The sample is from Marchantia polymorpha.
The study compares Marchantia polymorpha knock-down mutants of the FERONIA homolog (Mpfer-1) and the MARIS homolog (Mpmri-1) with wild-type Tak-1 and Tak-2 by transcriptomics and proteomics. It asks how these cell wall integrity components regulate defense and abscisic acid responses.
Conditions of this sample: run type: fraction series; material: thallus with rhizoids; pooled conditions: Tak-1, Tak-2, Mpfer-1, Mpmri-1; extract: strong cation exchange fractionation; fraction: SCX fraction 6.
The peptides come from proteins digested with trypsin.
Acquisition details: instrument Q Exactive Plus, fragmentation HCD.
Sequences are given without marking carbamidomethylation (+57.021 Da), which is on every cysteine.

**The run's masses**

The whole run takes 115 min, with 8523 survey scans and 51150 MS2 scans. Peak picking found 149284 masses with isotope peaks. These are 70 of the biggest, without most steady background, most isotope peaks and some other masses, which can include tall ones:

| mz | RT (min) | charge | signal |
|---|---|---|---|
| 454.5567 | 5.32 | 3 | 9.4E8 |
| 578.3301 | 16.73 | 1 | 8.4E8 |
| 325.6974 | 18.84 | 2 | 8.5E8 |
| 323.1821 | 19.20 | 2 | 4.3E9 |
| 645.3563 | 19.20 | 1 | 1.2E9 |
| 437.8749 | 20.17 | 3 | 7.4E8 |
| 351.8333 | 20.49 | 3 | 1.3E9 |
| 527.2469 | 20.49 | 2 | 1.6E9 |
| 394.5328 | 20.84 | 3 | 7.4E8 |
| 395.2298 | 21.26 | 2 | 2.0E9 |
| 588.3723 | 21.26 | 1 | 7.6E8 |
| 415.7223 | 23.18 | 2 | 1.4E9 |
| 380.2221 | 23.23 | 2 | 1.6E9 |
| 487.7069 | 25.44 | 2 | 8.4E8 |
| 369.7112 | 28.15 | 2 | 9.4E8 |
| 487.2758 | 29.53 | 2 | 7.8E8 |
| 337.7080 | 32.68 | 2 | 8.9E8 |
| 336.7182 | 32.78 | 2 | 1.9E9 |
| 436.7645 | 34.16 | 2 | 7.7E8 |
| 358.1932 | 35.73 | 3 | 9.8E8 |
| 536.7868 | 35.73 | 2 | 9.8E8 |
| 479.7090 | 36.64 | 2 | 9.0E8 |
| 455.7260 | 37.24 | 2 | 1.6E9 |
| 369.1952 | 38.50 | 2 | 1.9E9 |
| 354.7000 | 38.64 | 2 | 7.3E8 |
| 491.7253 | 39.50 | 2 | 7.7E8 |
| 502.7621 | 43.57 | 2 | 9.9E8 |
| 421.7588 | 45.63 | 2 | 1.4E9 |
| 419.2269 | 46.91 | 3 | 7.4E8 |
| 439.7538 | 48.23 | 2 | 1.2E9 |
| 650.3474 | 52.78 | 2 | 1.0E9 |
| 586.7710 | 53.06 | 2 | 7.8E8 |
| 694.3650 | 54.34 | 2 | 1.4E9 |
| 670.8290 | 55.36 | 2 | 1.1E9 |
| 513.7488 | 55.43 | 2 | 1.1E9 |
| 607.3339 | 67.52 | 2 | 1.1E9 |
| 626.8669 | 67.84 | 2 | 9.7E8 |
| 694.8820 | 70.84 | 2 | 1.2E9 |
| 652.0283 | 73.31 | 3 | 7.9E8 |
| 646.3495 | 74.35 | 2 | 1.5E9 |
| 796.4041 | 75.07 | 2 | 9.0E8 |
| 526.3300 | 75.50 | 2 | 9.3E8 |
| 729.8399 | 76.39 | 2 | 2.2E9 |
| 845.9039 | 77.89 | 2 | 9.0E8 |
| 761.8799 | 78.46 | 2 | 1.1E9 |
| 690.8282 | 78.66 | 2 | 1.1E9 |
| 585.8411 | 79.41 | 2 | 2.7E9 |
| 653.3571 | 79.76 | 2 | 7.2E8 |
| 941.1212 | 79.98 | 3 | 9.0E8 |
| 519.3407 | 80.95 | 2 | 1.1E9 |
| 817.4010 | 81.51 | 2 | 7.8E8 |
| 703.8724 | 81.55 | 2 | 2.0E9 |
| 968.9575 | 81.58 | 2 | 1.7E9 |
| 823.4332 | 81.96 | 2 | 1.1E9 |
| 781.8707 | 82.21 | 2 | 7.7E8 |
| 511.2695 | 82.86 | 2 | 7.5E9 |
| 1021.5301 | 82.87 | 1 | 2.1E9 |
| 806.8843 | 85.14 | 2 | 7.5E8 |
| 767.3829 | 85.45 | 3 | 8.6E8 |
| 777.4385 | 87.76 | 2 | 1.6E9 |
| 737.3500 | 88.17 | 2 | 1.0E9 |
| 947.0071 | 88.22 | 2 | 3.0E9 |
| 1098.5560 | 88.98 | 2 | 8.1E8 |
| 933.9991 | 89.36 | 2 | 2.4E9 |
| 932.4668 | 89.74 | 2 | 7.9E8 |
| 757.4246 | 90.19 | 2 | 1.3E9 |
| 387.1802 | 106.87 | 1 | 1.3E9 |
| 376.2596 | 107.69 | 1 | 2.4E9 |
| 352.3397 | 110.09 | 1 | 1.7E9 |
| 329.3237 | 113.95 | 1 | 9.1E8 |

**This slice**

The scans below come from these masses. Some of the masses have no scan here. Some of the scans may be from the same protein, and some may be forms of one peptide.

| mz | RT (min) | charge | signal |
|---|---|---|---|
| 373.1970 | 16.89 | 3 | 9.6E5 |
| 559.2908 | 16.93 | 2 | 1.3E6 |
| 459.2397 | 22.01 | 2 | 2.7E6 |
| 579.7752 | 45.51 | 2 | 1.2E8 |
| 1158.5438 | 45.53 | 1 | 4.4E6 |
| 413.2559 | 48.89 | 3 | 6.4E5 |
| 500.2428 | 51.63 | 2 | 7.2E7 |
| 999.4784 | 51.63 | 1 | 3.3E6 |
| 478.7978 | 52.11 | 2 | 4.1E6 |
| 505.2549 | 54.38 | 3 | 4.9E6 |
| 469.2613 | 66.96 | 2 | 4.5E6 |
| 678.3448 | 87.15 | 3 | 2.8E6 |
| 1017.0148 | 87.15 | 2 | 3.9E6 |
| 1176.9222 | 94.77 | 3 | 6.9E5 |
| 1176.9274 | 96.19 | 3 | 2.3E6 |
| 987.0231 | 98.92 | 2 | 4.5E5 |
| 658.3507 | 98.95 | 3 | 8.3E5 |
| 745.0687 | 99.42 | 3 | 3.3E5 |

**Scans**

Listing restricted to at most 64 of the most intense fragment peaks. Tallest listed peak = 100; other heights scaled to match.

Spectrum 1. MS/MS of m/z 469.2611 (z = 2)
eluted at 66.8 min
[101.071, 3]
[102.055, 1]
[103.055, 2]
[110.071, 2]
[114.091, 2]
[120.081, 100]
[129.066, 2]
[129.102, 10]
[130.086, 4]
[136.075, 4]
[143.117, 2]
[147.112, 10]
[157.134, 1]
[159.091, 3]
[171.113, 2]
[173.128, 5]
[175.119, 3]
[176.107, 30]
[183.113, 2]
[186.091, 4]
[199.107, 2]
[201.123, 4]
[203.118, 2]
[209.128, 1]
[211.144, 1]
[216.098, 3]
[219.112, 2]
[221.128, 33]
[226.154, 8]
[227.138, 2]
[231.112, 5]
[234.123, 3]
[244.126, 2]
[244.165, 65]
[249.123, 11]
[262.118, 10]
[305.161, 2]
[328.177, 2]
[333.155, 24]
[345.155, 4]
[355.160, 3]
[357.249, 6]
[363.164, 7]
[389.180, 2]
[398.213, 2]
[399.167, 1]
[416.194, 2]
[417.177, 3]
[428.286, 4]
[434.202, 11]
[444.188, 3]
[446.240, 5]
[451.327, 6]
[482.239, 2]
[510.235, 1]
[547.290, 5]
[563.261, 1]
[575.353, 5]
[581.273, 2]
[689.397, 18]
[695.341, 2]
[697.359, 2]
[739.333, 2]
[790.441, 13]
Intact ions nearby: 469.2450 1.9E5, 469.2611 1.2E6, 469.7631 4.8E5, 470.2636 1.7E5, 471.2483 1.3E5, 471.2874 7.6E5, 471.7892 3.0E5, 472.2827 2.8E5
Labelled peaks: 120.081 immonium F; 129.102 y1-H2O; 130.086 y1-NH3; 147.112 y1; 211.144 IP internal; 216.098 TN internal; 219.112 FA internal; 221.128 a2; 226.154 y2-H2O; 227.138 y2-NH3; 231.112 b2-H2O; 234.123 NF-CO internal; 244.165 y2; 249.123 b2; 262.118 NF internal; 333.155 NFA internal; 345.155 b3-H2O; 357.249 y3; 363.164 b3; 428.286 y4; 434.202 TNFA internal; 446.240 NFAI internal; 482.239 a4; 510.235 b4; 563.261 b5-H2O; 575.353 y5; 581.273 b5; 689.397 y6; 790.441 y7
Candidate: FTNFAIPK [near certain, 99%]
From: TBCC domain-containing protein 1 (AXG93_3661s1320, A0A176VKM6)

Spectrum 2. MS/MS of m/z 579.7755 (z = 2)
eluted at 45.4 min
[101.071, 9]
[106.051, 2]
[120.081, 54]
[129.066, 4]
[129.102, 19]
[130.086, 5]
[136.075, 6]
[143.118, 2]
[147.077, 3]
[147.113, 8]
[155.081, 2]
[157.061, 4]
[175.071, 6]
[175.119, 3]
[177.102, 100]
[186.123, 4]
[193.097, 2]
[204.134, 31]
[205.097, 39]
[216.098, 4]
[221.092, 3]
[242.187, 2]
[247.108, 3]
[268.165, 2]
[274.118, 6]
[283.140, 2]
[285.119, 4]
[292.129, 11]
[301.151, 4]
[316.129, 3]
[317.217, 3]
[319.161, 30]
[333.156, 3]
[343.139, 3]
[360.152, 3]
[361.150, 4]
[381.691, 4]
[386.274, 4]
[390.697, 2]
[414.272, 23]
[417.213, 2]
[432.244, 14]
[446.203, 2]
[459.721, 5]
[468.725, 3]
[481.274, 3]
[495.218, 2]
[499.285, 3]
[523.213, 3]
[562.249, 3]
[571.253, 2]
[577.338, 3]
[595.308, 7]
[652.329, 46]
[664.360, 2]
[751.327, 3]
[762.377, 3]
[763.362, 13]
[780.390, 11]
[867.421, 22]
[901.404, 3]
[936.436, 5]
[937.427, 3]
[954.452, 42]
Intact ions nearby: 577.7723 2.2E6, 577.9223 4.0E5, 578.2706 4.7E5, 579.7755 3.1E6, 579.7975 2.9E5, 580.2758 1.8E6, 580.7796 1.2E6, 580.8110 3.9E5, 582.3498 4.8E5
Labelled peaks: 101.071 immonium Q; 120.081 immonium F; 129.102 y1-H2O; 130.086 y1-NH3; 136.075 immonium Y; 147.077 SS-CO internal; 147.113 y1; 157.061 SS-H2O internal; 175.071 SS internal; 177.102 a2; 186.123 y2-H2O; 193.097 GY-CO internal; 204.134 y2; 205.097 b2; 216.098 SQ internal; 221.092 GY internal; 274.118 b3-H2O; 292.129 b3; 301.151 y3-H2O; 319.161 y3; 360.152 SSQG internal; 361.150 b4-H2O; 381.691 y7-H2O^2+; 390.697 y7^2+; 432.244 y4; 468.725 y9-H2O^2+; 595.308 y5; 652.329 y6; 762.377 y7-H2O; 763.362 y7-NH3; 780.390 y7; 867.421 y8; 936.436 y9-H2O; 937.427 y9-NH3; 954.452 y9
Candidate: GFSSQGYIDGK [near certain, 99%]
From: 3-oxoacyl-[acyl-carrier-protein] synthase I, chloroplastic (AXG93_1200s1550, A0A176WKY2)

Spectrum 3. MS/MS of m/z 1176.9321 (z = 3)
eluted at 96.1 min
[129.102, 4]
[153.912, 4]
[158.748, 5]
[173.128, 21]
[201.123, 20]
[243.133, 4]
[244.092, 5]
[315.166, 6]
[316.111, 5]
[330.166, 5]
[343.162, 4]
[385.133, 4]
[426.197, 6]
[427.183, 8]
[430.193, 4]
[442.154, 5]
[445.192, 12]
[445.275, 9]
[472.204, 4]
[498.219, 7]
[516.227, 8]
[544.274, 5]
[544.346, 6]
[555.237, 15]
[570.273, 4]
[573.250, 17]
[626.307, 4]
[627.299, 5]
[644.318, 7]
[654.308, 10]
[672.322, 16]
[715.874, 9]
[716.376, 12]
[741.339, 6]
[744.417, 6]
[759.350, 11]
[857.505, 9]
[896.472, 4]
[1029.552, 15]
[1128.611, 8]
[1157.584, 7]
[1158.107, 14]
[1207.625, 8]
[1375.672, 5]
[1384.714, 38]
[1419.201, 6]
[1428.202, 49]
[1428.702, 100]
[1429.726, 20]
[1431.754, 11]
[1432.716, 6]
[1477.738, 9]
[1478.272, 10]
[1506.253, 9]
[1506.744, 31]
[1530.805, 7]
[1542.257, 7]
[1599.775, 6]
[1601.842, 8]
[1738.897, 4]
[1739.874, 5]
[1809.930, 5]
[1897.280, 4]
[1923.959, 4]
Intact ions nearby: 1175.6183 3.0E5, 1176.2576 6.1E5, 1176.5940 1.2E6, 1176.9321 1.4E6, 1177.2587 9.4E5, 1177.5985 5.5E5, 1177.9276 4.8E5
Labelled peaks: 129.102 y1-H2O; 173.128 a2; 201.123 b2; 243.133 LE internal; 244.092 DAG internal; 315.166 AGVS internal; 316.111 EDA internal; 330.166 b3; 343.162 EVN internal; 427.183 b4-H2O; 445.192 b4; 445.275 y4; 472.204 EEVN internal; 498.219 b5-H2O; 516.227 b5; 544.346 y5; 555.237 b6-H2O; 573.250 b6; 644.318 a7; 654.308 b7-H2O; 672.322 b7; 741.339 b8-H2O; 744.417 y7; 759.350 b8; 857.505 y8; 896.472 y18-H2O^2+; 1029.552 y10; 1128.611 y11; 1157.584 y22^2+; 1384.714 y26^2+; 1419.201 b28-NH3^2+; 1428.202 y27^2+; 1428.702 y27^2+ 13C; 1477.738 y28^2+; 1506.253 y29^2+; 1506.744 y29^2+ 13C
Candidate: SLEDAGVSPEEVNYINAHATSTIVGDLAEVNALK isolated at M+2 [toss-up, 50%] or SLEDAGVSPEEVN(deam)YINAHATSTIVGDLAEVNALK isolated at M+1 [long shot, 20%] or SLEDAGVSPEEVNYIN(deam)AHATSTIVGDLAEVNALK isolated at M+1 [long shot, 20%]
Deamidation and a 13C precursor both add about 1 Da.
From: 3-oxoacyl-[acyl-carrier-protein] synthase I, chloroplastic (AXG93_1200s1550, A0A176WKY2)

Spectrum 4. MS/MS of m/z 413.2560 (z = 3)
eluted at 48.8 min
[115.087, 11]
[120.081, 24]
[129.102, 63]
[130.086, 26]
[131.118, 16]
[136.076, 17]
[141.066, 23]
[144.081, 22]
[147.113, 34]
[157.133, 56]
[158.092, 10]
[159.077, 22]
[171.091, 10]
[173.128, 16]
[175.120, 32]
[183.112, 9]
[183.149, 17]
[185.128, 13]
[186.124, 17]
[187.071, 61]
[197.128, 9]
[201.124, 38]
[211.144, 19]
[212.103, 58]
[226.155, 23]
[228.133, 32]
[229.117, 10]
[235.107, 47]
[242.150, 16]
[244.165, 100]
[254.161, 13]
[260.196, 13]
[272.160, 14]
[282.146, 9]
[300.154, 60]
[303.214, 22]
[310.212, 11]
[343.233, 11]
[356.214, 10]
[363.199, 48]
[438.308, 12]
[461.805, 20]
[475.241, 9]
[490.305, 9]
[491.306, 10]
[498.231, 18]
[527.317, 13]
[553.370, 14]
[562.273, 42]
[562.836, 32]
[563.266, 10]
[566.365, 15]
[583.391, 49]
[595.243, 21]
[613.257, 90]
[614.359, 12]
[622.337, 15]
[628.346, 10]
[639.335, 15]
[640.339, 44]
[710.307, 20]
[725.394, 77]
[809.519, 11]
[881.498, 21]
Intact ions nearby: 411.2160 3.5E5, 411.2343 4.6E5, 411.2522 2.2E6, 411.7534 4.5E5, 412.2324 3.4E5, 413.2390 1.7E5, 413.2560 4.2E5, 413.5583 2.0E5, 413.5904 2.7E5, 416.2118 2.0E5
Labelled peaks: 129.102 y1-H2O; 130.086 y1-NH3; 147.113 y1; 173.128 a2; 183.112 b2-H2O; 201.124 b2; 226.155 y2-H2O; 244.165 y2; 343.233 y3; 438.308 y4-H2O; 461.805 y9^2+; 553.370 y5; 562.836 y11^2+; 809.519 y8
Candidate: LSDLGAKPIVPK [near certain, 99%]
From: NADPH-dependent diflavin oxidoreductase 1 (AXG93_3556s1130, A0A176WJC7)

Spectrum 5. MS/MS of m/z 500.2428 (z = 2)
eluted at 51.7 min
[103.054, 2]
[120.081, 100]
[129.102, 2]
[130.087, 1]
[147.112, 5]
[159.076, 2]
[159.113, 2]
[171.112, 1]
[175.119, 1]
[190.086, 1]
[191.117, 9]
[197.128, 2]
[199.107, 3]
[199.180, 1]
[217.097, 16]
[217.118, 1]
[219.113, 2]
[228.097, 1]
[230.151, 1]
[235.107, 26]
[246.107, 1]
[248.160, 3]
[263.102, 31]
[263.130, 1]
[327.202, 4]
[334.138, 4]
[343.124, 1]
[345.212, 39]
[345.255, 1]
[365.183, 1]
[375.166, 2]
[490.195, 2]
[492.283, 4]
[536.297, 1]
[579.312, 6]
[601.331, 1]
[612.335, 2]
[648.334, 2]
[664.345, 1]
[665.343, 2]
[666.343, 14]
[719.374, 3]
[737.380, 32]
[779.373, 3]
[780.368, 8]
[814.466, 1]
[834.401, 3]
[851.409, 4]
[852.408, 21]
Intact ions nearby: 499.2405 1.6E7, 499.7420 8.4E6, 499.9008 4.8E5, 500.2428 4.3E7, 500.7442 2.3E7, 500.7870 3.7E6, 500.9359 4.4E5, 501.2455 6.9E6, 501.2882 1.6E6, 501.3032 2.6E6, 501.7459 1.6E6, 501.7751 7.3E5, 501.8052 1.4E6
Labelled peaks: 120.081 immonium F; 129.102 y1-H2O; 130.087 y1-NH3; 147.112 y1; 159.076 AS internal; 171.112 PT-CO internal; 199.107 PT internal; 228.097 ASS-H2O internal; 230.151 y2-H2O; 235.107 a2; 246.107 ASS internal; 248.160 y2; 263.102 b2; 327.202 y3-H2O; 334.138 b3; 345.212 y3; 490.195 b5-H2O; 492.283 y4; 579.312 y5; 648.334 y6-H2O; 666.343 y6; 719.374 y7-H2O; 737.380 y7; 834.401 y8-H2O; 852.408 y8
Candidate: FDASSFPTK [near certain, 99%]
From: 3-oxoacyl-[acyl-carrier-protein] synthase I, chloroplastic (AXG93_1200s1550, A0A176WKY2)

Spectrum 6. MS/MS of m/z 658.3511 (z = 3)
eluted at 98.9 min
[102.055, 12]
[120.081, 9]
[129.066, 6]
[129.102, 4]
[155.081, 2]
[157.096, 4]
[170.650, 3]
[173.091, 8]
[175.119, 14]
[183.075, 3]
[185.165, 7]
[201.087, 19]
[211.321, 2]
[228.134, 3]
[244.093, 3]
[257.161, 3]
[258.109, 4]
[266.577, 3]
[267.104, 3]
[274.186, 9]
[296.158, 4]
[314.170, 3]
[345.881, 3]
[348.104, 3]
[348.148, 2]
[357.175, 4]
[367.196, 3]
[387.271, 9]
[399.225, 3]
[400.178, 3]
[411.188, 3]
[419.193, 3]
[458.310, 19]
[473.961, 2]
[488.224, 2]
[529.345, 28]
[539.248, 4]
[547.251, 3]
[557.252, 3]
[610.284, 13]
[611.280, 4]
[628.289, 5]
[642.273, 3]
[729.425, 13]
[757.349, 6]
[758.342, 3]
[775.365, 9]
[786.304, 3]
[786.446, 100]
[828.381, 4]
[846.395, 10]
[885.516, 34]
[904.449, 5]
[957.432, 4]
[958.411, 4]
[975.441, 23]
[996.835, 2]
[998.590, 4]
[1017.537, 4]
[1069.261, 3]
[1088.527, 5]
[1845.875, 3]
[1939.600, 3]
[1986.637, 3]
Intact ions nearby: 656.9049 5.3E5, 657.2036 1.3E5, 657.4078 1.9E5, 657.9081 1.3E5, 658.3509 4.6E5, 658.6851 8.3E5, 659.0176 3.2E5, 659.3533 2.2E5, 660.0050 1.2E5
Labelled peaks: 102.055 a1; 120.081 immonium F; 129.066 GA internal; 129.102 VG-CO internal; 157.096 VG internal; 173.091 a2; 175.119 y1; 183.075 b2-H2O; 201.087 b2; 228.134 VGA internal; 244.093 DQ internal; 257.161 y2-NH3; 258.109 GAE internal; 274.186 y2; 296.158 b3-H2O; 314.170 b3; 357.175 LDQ internal; 387.271 y3; 399.225 EIVG internal; 411.188 b4-H2O; 419.193 AFAE internal; 458.310 y4; 529.345 y5; 539.248 b5-H2O; 557.252 b5; 610.284 b6-H2O; 628.289 b6; 729.425 y7; 757.349 b7-H2O; 758.342 b7-NH3; 775.365 b7; 786.446 y8; 828.381 b8-H2O; 846.395 b8; 885.516 y9; 957.432 b9-H2O; 958.411 b9-NH3; 975.441 b9; 998.590 y10; 1088.527 b10
Candidate: EALDQAFAEIVGAEAAIVR [near certain, 99%]
From: Uncharacterized protein (Mp_5g13180, A0AAF6BHV4)

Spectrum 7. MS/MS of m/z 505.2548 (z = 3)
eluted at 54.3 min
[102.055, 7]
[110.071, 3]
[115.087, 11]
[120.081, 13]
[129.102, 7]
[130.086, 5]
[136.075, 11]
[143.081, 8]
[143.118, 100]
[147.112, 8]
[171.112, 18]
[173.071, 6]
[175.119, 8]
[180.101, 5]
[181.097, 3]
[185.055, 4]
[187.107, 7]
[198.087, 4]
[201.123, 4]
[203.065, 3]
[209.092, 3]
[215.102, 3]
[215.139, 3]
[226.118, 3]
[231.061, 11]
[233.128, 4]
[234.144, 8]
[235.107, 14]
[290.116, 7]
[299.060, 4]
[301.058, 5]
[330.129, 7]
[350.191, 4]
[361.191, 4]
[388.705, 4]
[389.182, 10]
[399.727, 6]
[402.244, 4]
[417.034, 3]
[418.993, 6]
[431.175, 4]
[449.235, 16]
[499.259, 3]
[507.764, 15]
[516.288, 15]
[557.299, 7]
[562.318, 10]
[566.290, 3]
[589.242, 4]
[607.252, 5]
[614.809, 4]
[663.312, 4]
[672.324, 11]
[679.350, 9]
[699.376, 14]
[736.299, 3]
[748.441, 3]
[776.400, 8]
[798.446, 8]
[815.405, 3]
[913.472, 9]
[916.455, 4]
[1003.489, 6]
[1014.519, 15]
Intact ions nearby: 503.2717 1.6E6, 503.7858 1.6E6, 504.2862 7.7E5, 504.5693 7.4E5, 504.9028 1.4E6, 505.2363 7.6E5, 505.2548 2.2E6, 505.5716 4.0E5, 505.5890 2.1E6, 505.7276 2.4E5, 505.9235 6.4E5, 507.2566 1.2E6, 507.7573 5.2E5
Labelled peaks: 110.071 immonium H; 129.102 y1-H2O; 130.086 y1-NH3; 143.118 a2; 147.112 y1; 171.112 b2; 187.107 DV-CO internal; 201.123 VT internal; 203.065 DD-CO internal; 215.102 DV internal; 231.061 DD internal; 234.144 y2; 330.129 DDV internal; 350.191 y6^2+; 399.727 y7^2+; 431.175 DDVT internal; 449.235 y4; 507.764 y9^2+; 557.299 y10^2+; 562.318 y5; 614.809 y11^2+; 672.324 y12^2+; 699.376 y6; 798.446 y7; 913.472 y8; 1014.519 y9
Candidate: GIDDVTDVHISQSK [near certain, 99%]
From: HMA domain-containing protein (MARPO_0025s0037, A0A2R6XB97)

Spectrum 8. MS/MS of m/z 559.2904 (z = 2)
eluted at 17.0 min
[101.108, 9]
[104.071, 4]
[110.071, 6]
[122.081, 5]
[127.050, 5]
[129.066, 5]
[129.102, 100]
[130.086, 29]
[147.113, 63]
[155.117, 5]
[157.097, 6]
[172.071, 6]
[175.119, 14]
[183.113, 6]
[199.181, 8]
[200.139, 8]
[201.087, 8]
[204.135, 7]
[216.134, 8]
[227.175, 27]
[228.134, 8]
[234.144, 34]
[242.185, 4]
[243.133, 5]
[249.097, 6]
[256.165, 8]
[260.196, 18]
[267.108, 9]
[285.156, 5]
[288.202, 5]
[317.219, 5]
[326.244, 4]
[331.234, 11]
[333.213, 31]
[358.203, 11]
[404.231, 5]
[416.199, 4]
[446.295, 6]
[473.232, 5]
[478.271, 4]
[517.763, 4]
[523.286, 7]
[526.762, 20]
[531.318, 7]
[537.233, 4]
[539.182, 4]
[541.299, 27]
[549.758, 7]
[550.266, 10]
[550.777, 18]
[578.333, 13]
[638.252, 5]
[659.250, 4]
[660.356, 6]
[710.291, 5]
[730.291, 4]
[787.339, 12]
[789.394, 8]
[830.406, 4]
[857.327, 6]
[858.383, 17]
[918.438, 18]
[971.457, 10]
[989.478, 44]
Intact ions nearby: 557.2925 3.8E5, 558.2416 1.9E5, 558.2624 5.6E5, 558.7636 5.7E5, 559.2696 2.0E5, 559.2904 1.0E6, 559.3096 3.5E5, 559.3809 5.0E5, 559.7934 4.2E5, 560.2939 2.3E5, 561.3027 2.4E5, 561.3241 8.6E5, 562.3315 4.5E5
Labelled peaks: 101.108 a1; 129.102 y1-H2O; 130.086 y1-NH3; 147.113 y1; 183.113 b2-NH3; 200.139 b2; 242.185 y2-H2O; 260.196 y2; 331.234 y3; 531.318 y5; 550.777 precursor-NH3^2+; 660.356 y6; 787.339 b7; 789.394 y7; 858.383 b8; 918.438 y8; 971.457 b9; 989.478 y9
Candidate: KAEEEAEALK [near certain, 99%]
From: RRM domain-containing protein (AXG93_2265s1100, A0A176WEH1)

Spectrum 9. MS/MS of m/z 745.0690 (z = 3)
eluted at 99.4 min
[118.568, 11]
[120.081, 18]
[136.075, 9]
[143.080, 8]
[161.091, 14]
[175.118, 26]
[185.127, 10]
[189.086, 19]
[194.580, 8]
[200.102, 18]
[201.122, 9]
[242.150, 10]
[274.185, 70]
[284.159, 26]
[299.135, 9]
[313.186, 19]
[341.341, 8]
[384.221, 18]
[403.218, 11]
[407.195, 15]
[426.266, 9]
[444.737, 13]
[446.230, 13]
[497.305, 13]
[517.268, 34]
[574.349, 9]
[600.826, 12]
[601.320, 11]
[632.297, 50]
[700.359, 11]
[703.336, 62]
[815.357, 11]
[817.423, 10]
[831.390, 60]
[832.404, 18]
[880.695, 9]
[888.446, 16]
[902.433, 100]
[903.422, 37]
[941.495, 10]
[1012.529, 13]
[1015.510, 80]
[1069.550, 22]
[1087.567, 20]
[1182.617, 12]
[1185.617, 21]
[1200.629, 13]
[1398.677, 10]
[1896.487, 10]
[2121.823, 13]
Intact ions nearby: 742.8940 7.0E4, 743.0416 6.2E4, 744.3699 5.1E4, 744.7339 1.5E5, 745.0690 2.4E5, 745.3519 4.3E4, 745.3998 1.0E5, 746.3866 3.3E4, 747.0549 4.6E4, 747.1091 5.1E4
Labelled peaks: none
Candidate: not identified

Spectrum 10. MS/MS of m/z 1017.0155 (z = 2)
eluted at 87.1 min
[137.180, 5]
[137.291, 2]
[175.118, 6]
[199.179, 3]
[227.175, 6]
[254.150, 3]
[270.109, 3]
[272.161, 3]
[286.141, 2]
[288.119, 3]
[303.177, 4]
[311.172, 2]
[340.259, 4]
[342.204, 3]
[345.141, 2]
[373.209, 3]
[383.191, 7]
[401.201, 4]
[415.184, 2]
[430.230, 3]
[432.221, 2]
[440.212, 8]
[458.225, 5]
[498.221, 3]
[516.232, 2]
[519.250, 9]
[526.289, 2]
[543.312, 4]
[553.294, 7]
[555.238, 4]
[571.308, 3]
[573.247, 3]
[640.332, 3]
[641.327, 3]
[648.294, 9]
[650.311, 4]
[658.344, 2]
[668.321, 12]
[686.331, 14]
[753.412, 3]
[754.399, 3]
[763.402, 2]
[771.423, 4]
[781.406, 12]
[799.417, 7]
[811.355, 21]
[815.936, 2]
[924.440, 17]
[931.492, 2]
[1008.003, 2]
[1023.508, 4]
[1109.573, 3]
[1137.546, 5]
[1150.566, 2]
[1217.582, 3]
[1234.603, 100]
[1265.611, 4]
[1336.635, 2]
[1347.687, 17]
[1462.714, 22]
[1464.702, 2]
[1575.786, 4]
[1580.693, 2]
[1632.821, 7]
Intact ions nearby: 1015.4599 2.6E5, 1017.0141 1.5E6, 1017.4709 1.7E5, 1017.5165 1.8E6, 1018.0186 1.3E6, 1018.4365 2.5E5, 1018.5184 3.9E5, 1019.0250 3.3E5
Labelled peaks: 175.118 y1; 254.150 b3-H2O; 270.109 GTE-H2O internal; 272.161 b3; 286.141 GLD internal; 288.119 GTE internal; 303.177 y2; 311.172 PNV internal; 342.204 LDL internal; 345.141 SEQ internal; 373.209 a4; 383.191 b4-H2O; 401.201 b4; 415.184 EGLD internal; 430.230 a5; 432.221 y3; 440.212 b5-H2O; 458.225 b5; 519.250 y4; 543.312 a6; 553.294 b6-H2O; 571.308 b6; 648.294 y5; 668.321 b7-H2O; 686.331 b7; 771.423 a8; 781.406 b8-H2O; 799.417 b8; 811.355 y6; 924.440 y7; 1008.003 precursor-H2O^2+; 1023.508 y8; 1109.573 b11; 1137.546 y9; 1217.582 y10-NH3; 1234.603 y10; 1347.687 y11; 1462.714 y12; 1575.786 y13; 1632.821 y14
Candidate: LGTEGLDLPNVIYESEQR [near certain, 99%]
From: Uncharacterized protein (AXG93_4368s2260, A0A176W0P5)

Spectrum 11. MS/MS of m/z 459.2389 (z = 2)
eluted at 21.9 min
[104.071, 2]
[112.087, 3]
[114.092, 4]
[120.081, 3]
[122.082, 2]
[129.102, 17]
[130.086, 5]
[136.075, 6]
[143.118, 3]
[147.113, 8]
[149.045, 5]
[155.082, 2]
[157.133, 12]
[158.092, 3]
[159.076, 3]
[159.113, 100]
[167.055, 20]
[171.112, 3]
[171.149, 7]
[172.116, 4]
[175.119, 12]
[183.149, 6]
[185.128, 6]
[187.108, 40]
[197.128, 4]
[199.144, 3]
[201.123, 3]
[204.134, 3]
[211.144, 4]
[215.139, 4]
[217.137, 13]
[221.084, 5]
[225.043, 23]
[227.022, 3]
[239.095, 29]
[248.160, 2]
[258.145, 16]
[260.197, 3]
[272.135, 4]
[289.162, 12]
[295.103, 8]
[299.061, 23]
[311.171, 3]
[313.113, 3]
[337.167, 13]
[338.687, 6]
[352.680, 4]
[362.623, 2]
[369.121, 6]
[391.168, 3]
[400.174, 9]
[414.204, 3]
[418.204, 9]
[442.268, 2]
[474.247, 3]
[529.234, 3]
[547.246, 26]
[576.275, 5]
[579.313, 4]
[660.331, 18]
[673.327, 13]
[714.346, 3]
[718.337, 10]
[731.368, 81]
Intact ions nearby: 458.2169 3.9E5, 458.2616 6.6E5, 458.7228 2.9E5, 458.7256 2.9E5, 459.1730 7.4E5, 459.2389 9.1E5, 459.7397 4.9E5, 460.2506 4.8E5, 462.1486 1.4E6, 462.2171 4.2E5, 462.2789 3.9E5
Labelled peaks: 112.087 immonium R-NH3; 143.118 VA-CO internal; 157.133 AL-CO internal; 158.092 y1-NH3; 159.113 a2; 171.112 VA internal; 175.119 y1; 185.128 AL internal; 187.108 b2; 258.145 b3; 272.135 y2-NH3; 289.162 y2; 418.204 y3; 529.234 y4-H2O; 547.246 y4; 660.331 y5; 714.346 y6-NH3; 731.368 y6
Candidate: SVALEENR [very likely, 95%]
From: TBCC domain-containing protein 1 (AXG93_3661s1320, A0A176VKM6)

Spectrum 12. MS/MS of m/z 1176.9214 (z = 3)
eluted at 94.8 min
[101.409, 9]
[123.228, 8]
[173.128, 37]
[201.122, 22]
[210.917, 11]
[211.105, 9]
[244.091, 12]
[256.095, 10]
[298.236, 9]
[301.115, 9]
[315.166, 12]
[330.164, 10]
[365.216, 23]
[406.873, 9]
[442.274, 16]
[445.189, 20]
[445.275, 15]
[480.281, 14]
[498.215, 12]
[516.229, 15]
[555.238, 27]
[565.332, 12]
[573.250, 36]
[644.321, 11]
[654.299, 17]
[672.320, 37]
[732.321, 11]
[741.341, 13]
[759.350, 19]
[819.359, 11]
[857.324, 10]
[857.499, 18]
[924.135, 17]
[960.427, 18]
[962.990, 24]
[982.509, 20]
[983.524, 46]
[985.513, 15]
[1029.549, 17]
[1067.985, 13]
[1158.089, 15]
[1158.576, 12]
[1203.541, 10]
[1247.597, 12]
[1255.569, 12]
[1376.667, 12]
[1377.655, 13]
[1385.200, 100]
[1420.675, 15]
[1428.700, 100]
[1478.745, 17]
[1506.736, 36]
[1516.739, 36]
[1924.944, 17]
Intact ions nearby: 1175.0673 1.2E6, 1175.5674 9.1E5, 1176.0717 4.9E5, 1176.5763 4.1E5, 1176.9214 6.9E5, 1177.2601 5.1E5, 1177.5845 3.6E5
Labelled peaks: 173.128 a2; 201.122 b2; 244.091 DAG internal; 315.166 AGVS internal; 330.164 b3; 445.189 b4; 445.275 y4; 498.215 b5-H2O; 516.229 b5; 555.238 b6-H2O; 573.250 b6; 644.321 a7; 654.299 b7-H2O; 672.320 b7; 732.321 PEEVNY internal; 741.341 b8-H2O; 759.350 b8; 857.499 y8; 962.990 y19^2+; 1029.549 y10; 1158.089 y22^2+; 1376.667 y26-NH3^2+; 1385.200 y26^2+; 1428.700 y27^2+; 1506.736 y29^2+
Candidate: SLEDAGVSPEEVNYIN(deam)AHATSTIVGDLAEVNALK isolated at M+1 [likely, 80%] or SLEDAGVSPEEVN(deam)YINAHATSTIVGDLAEVNALK isolated at M+1 [long shot, 10%]
From: 3-oxoacyl-[acyl-carrier-protein] synthase I, chloroplastic (AXG93_1200s1550, A0A176WKY2)

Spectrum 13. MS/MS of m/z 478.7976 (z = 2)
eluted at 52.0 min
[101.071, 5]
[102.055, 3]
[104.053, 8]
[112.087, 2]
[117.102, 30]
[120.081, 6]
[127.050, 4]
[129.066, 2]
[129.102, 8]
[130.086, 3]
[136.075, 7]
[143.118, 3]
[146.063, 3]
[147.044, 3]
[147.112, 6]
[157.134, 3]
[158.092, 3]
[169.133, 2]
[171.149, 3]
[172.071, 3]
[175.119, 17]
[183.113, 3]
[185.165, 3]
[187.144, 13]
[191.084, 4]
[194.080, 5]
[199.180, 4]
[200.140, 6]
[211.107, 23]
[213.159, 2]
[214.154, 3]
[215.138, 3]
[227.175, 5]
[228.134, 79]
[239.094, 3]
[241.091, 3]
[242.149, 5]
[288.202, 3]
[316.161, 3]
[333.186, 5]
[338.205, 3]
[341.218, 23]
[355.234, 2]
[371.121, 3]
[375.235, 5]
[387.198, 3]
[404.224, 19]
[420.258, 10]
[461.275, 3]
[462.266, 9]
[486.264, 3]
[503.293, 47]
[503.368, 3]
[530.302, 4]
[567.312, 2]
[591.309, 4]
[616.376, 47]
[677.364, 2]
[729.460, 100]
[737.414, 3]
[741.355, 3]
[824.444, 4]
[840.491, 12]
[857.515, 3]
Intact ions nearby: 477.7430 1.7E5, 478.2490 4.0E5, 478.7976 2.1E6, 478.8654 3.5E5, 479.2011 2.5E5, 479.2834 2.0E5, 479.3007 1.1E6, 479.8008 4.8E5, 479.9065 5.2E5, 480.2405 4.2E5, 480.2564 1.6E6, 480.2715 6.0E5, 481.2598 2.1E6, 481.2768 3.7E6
Labelled peaks: 101.071 immonium Q; 112.087 immonium R-NH3; 158.092 y1-NH3; 175.119 y1; 185.165 IV-CO internal; 199.180 LI-CO internal; 200.140 a2; 211.107 b2-NH3; 213.159 IV internal; 214.154 QL-CO internal; 227.175 LI internal; 228.134 b2; 242.149 QL internal; 316.161 y3-NH3; 333.186 y3; 341.218 b3; 355.234 QLI internal; 387.198 y4-NH3; 404.224 y4; 420.258 y8-H2O^2+; 486.264 y5-NH3; 503.293 y5; 616.376 y6; 729.460 y7; 840.491 y8-NH3; 857.515 y8
Candidate: VQLIVASAR [near certain, 99%]
From: TBCC domain-containing protein 1 (AXG93_3661s1320, A0A176VKM6)

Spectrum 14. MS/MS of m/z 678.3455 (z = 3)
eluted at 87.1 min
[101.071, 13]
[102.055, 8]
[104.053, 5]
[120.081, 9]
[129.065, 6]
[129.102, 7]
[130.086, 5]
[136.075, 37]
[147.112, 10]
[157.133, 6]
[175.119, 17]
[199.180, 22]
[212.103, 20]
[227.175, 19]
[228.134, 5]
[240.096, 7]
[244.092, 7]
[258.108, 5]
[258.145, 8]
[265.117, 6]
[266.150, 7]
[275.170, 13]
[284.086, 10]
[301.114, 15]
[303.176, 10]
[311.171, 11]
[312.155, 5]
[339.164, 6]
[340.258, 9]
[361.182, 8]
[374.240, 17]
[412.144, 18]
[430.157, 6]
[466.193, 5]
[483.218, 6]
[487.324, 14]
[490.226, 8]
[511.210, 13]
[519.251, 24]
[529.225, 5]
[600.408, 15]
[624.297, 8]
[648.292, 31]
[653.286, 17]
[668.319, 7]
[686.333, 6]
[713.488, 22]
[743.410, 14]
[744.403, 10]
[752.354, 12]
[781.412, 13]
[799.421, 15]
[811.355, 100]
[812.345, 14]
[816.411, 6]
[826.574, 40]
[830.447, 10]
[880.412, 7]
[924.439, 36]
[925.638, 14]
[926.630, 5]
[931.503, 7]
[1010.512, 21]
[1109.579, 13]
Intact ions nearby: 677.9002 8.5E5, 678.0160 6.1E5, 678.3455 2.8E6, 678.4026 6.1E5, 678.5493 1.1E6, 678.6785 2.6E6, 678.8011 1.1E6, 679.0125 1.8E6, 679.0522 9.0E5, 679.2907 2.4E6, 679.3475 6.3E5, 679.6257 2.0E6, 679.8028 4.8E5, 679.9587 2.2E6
Same neutral mass as scan 10, at another charge and at about the same time. Shared peaks include scan 10's b8, b11, y1, y2, y4, y5, y6 and y7.
Labelled peaks: 101.071 immonium Q; 102.055 immonium E; 136.075 immonium Y; 175.119 y1; 303.176 y2; 311.171 PNV internal; 519.251 y4; 648.292 y5; 668.319 b7-H2O; 686.333 b7; 781.412 b8-H2O; 799.421 b8; 811.355 y6; 924.439 y7; 1010.512 b10; 1109.579 b11
Candidate: LGTEGLDLPNVIYESEQR [near certain, 99%]
From: Uncharacterized protein (AXG93_4368s2260, A0A176W0P5)
Likely co-fragmented peptide: EGDQVLLLIVQK [z=2] - 147.112 y1; 275.170 y2; 374.240 y3; 430.157 b4; 487.324 y4; 529.225 b5; 600.408 y5; 713.488 y6; 826.574 y7; 925.638 y8

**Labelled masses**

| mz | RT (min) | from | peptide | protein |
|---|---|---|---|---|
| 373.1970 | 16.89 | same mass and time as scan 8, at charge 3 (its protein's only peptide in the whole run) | KAEEEAEALK | RRM domain-containing protein (A0A176WEH1) (rests on one peptide) |
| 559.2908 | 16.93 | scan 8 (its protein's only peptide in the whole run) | KAEEEAEALK | RRM domain-containing protein (A0A176WEH1) (rests on one peptide) |
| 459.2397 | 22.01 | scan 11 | SVALEENR | TBCC domain-containing protein 1 (A0A176VKM6) |
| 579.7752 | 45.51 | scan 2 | GFSSQGYIDGK | 3-oxoacyl-[acyl-carrier-protein] synthase I, chloroplastic (A0A176WKY2) |
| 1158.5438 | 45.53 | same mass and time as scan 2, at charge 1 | GFSSQGYIDGK | 3-oxoacyl-[acyl-carrier-protein] synthase I, chloroplastic (A0A176WKY2) |
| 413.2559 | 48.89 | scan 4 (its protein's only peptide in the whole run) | LSDLGAKPIVPK | NADPH-dependent diflavin oxidoreductase 1 (A0A176WJC7) (rests on one peptide) |
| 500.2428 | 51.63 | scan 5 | FDASSFPTK | 3-oxoacyl-[acyl-carrier-protein] synthase I, chloroplastic (A0A176WKY2) |
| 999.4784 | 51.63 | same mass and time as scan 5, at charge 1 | FDASSFPTK | 3-oxoacyl-[acyl-carrier-protein] synthase I, chloroplastic (A0A176WKY2) |
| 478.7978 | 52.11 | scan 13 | VQLIVASAR | TBCC domain-containing protein 1 (A0A176VKM6) |
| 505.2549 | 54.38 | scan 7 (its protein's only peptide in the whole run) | GIDDVTDVHISQSK | HMA domain-containing protein (A0A2R6XB97) (rests on one peptide) |
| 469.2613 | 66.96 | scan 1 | FTNFAIPK | TBCC domain-containing protein 1 (A0A176VKM6) |
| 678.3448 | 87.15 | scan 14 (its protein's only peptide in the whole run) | LGTEGLDLPNVIYESEQR | Uncharacterized protein (A0A176W0P5) (rests on one peptide) |
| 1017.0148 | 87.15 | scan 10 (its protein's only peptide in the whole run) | LGTEGLDLPNVIYESEQR | Uncharacterized protein (A0A176W0P5) (rests on one peptide) |
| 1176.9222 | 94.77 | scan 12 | SLEDAGVSPEEVNYIN(deam)AHATSTIVGDLAEVNALK isolated at M+1 (uncertain) | 3-oxoacyl-[acyl-carrier-protein] synthase I, chloroplastic (A0A176WKY2) |
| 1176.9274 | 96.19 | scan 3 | SLEDAGVSPEEVNYINAHATSTIVGDLAEVNALK isolated at M+2 (uncertain) | 3-oxoacyl-[acyl-carrier-protein] synthase I, chloroplastic (A0A176WKY2) |
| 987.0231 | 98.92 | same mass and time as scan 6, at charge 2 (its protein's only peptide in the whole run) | EALDQAFAEIVGAEAAIVR | Uncharacterized protein (A0AAF6BHV4) (rests on one peptide) |
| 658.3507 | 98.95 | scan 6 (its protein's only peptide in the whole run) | EALDQAFAEIVGAEAAIVR | Uncharacterized protein (A0AAF6BHV4) (rests on one peptide) |
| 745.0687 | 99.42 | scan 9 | no label | - |

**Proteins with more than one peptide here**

- Scans 1, 11 and 13: 3 peptides of TBCC domain-containing protein 1 (AXG93_3661s1320, A0A176VKM6). These scans cover residues 415-423, 528-535 and 581-588 of its 627 residues.
- Scans 2, 3, 5 and 12: 3 peptides of 3-oxoacyl-[acyl-carrier-protein] synthase I, chloroplastic (AXG93_1200s1550, A0A176WKY2). These scans cover residues 105-113, 120-130 and 354-387 of its 480 residues.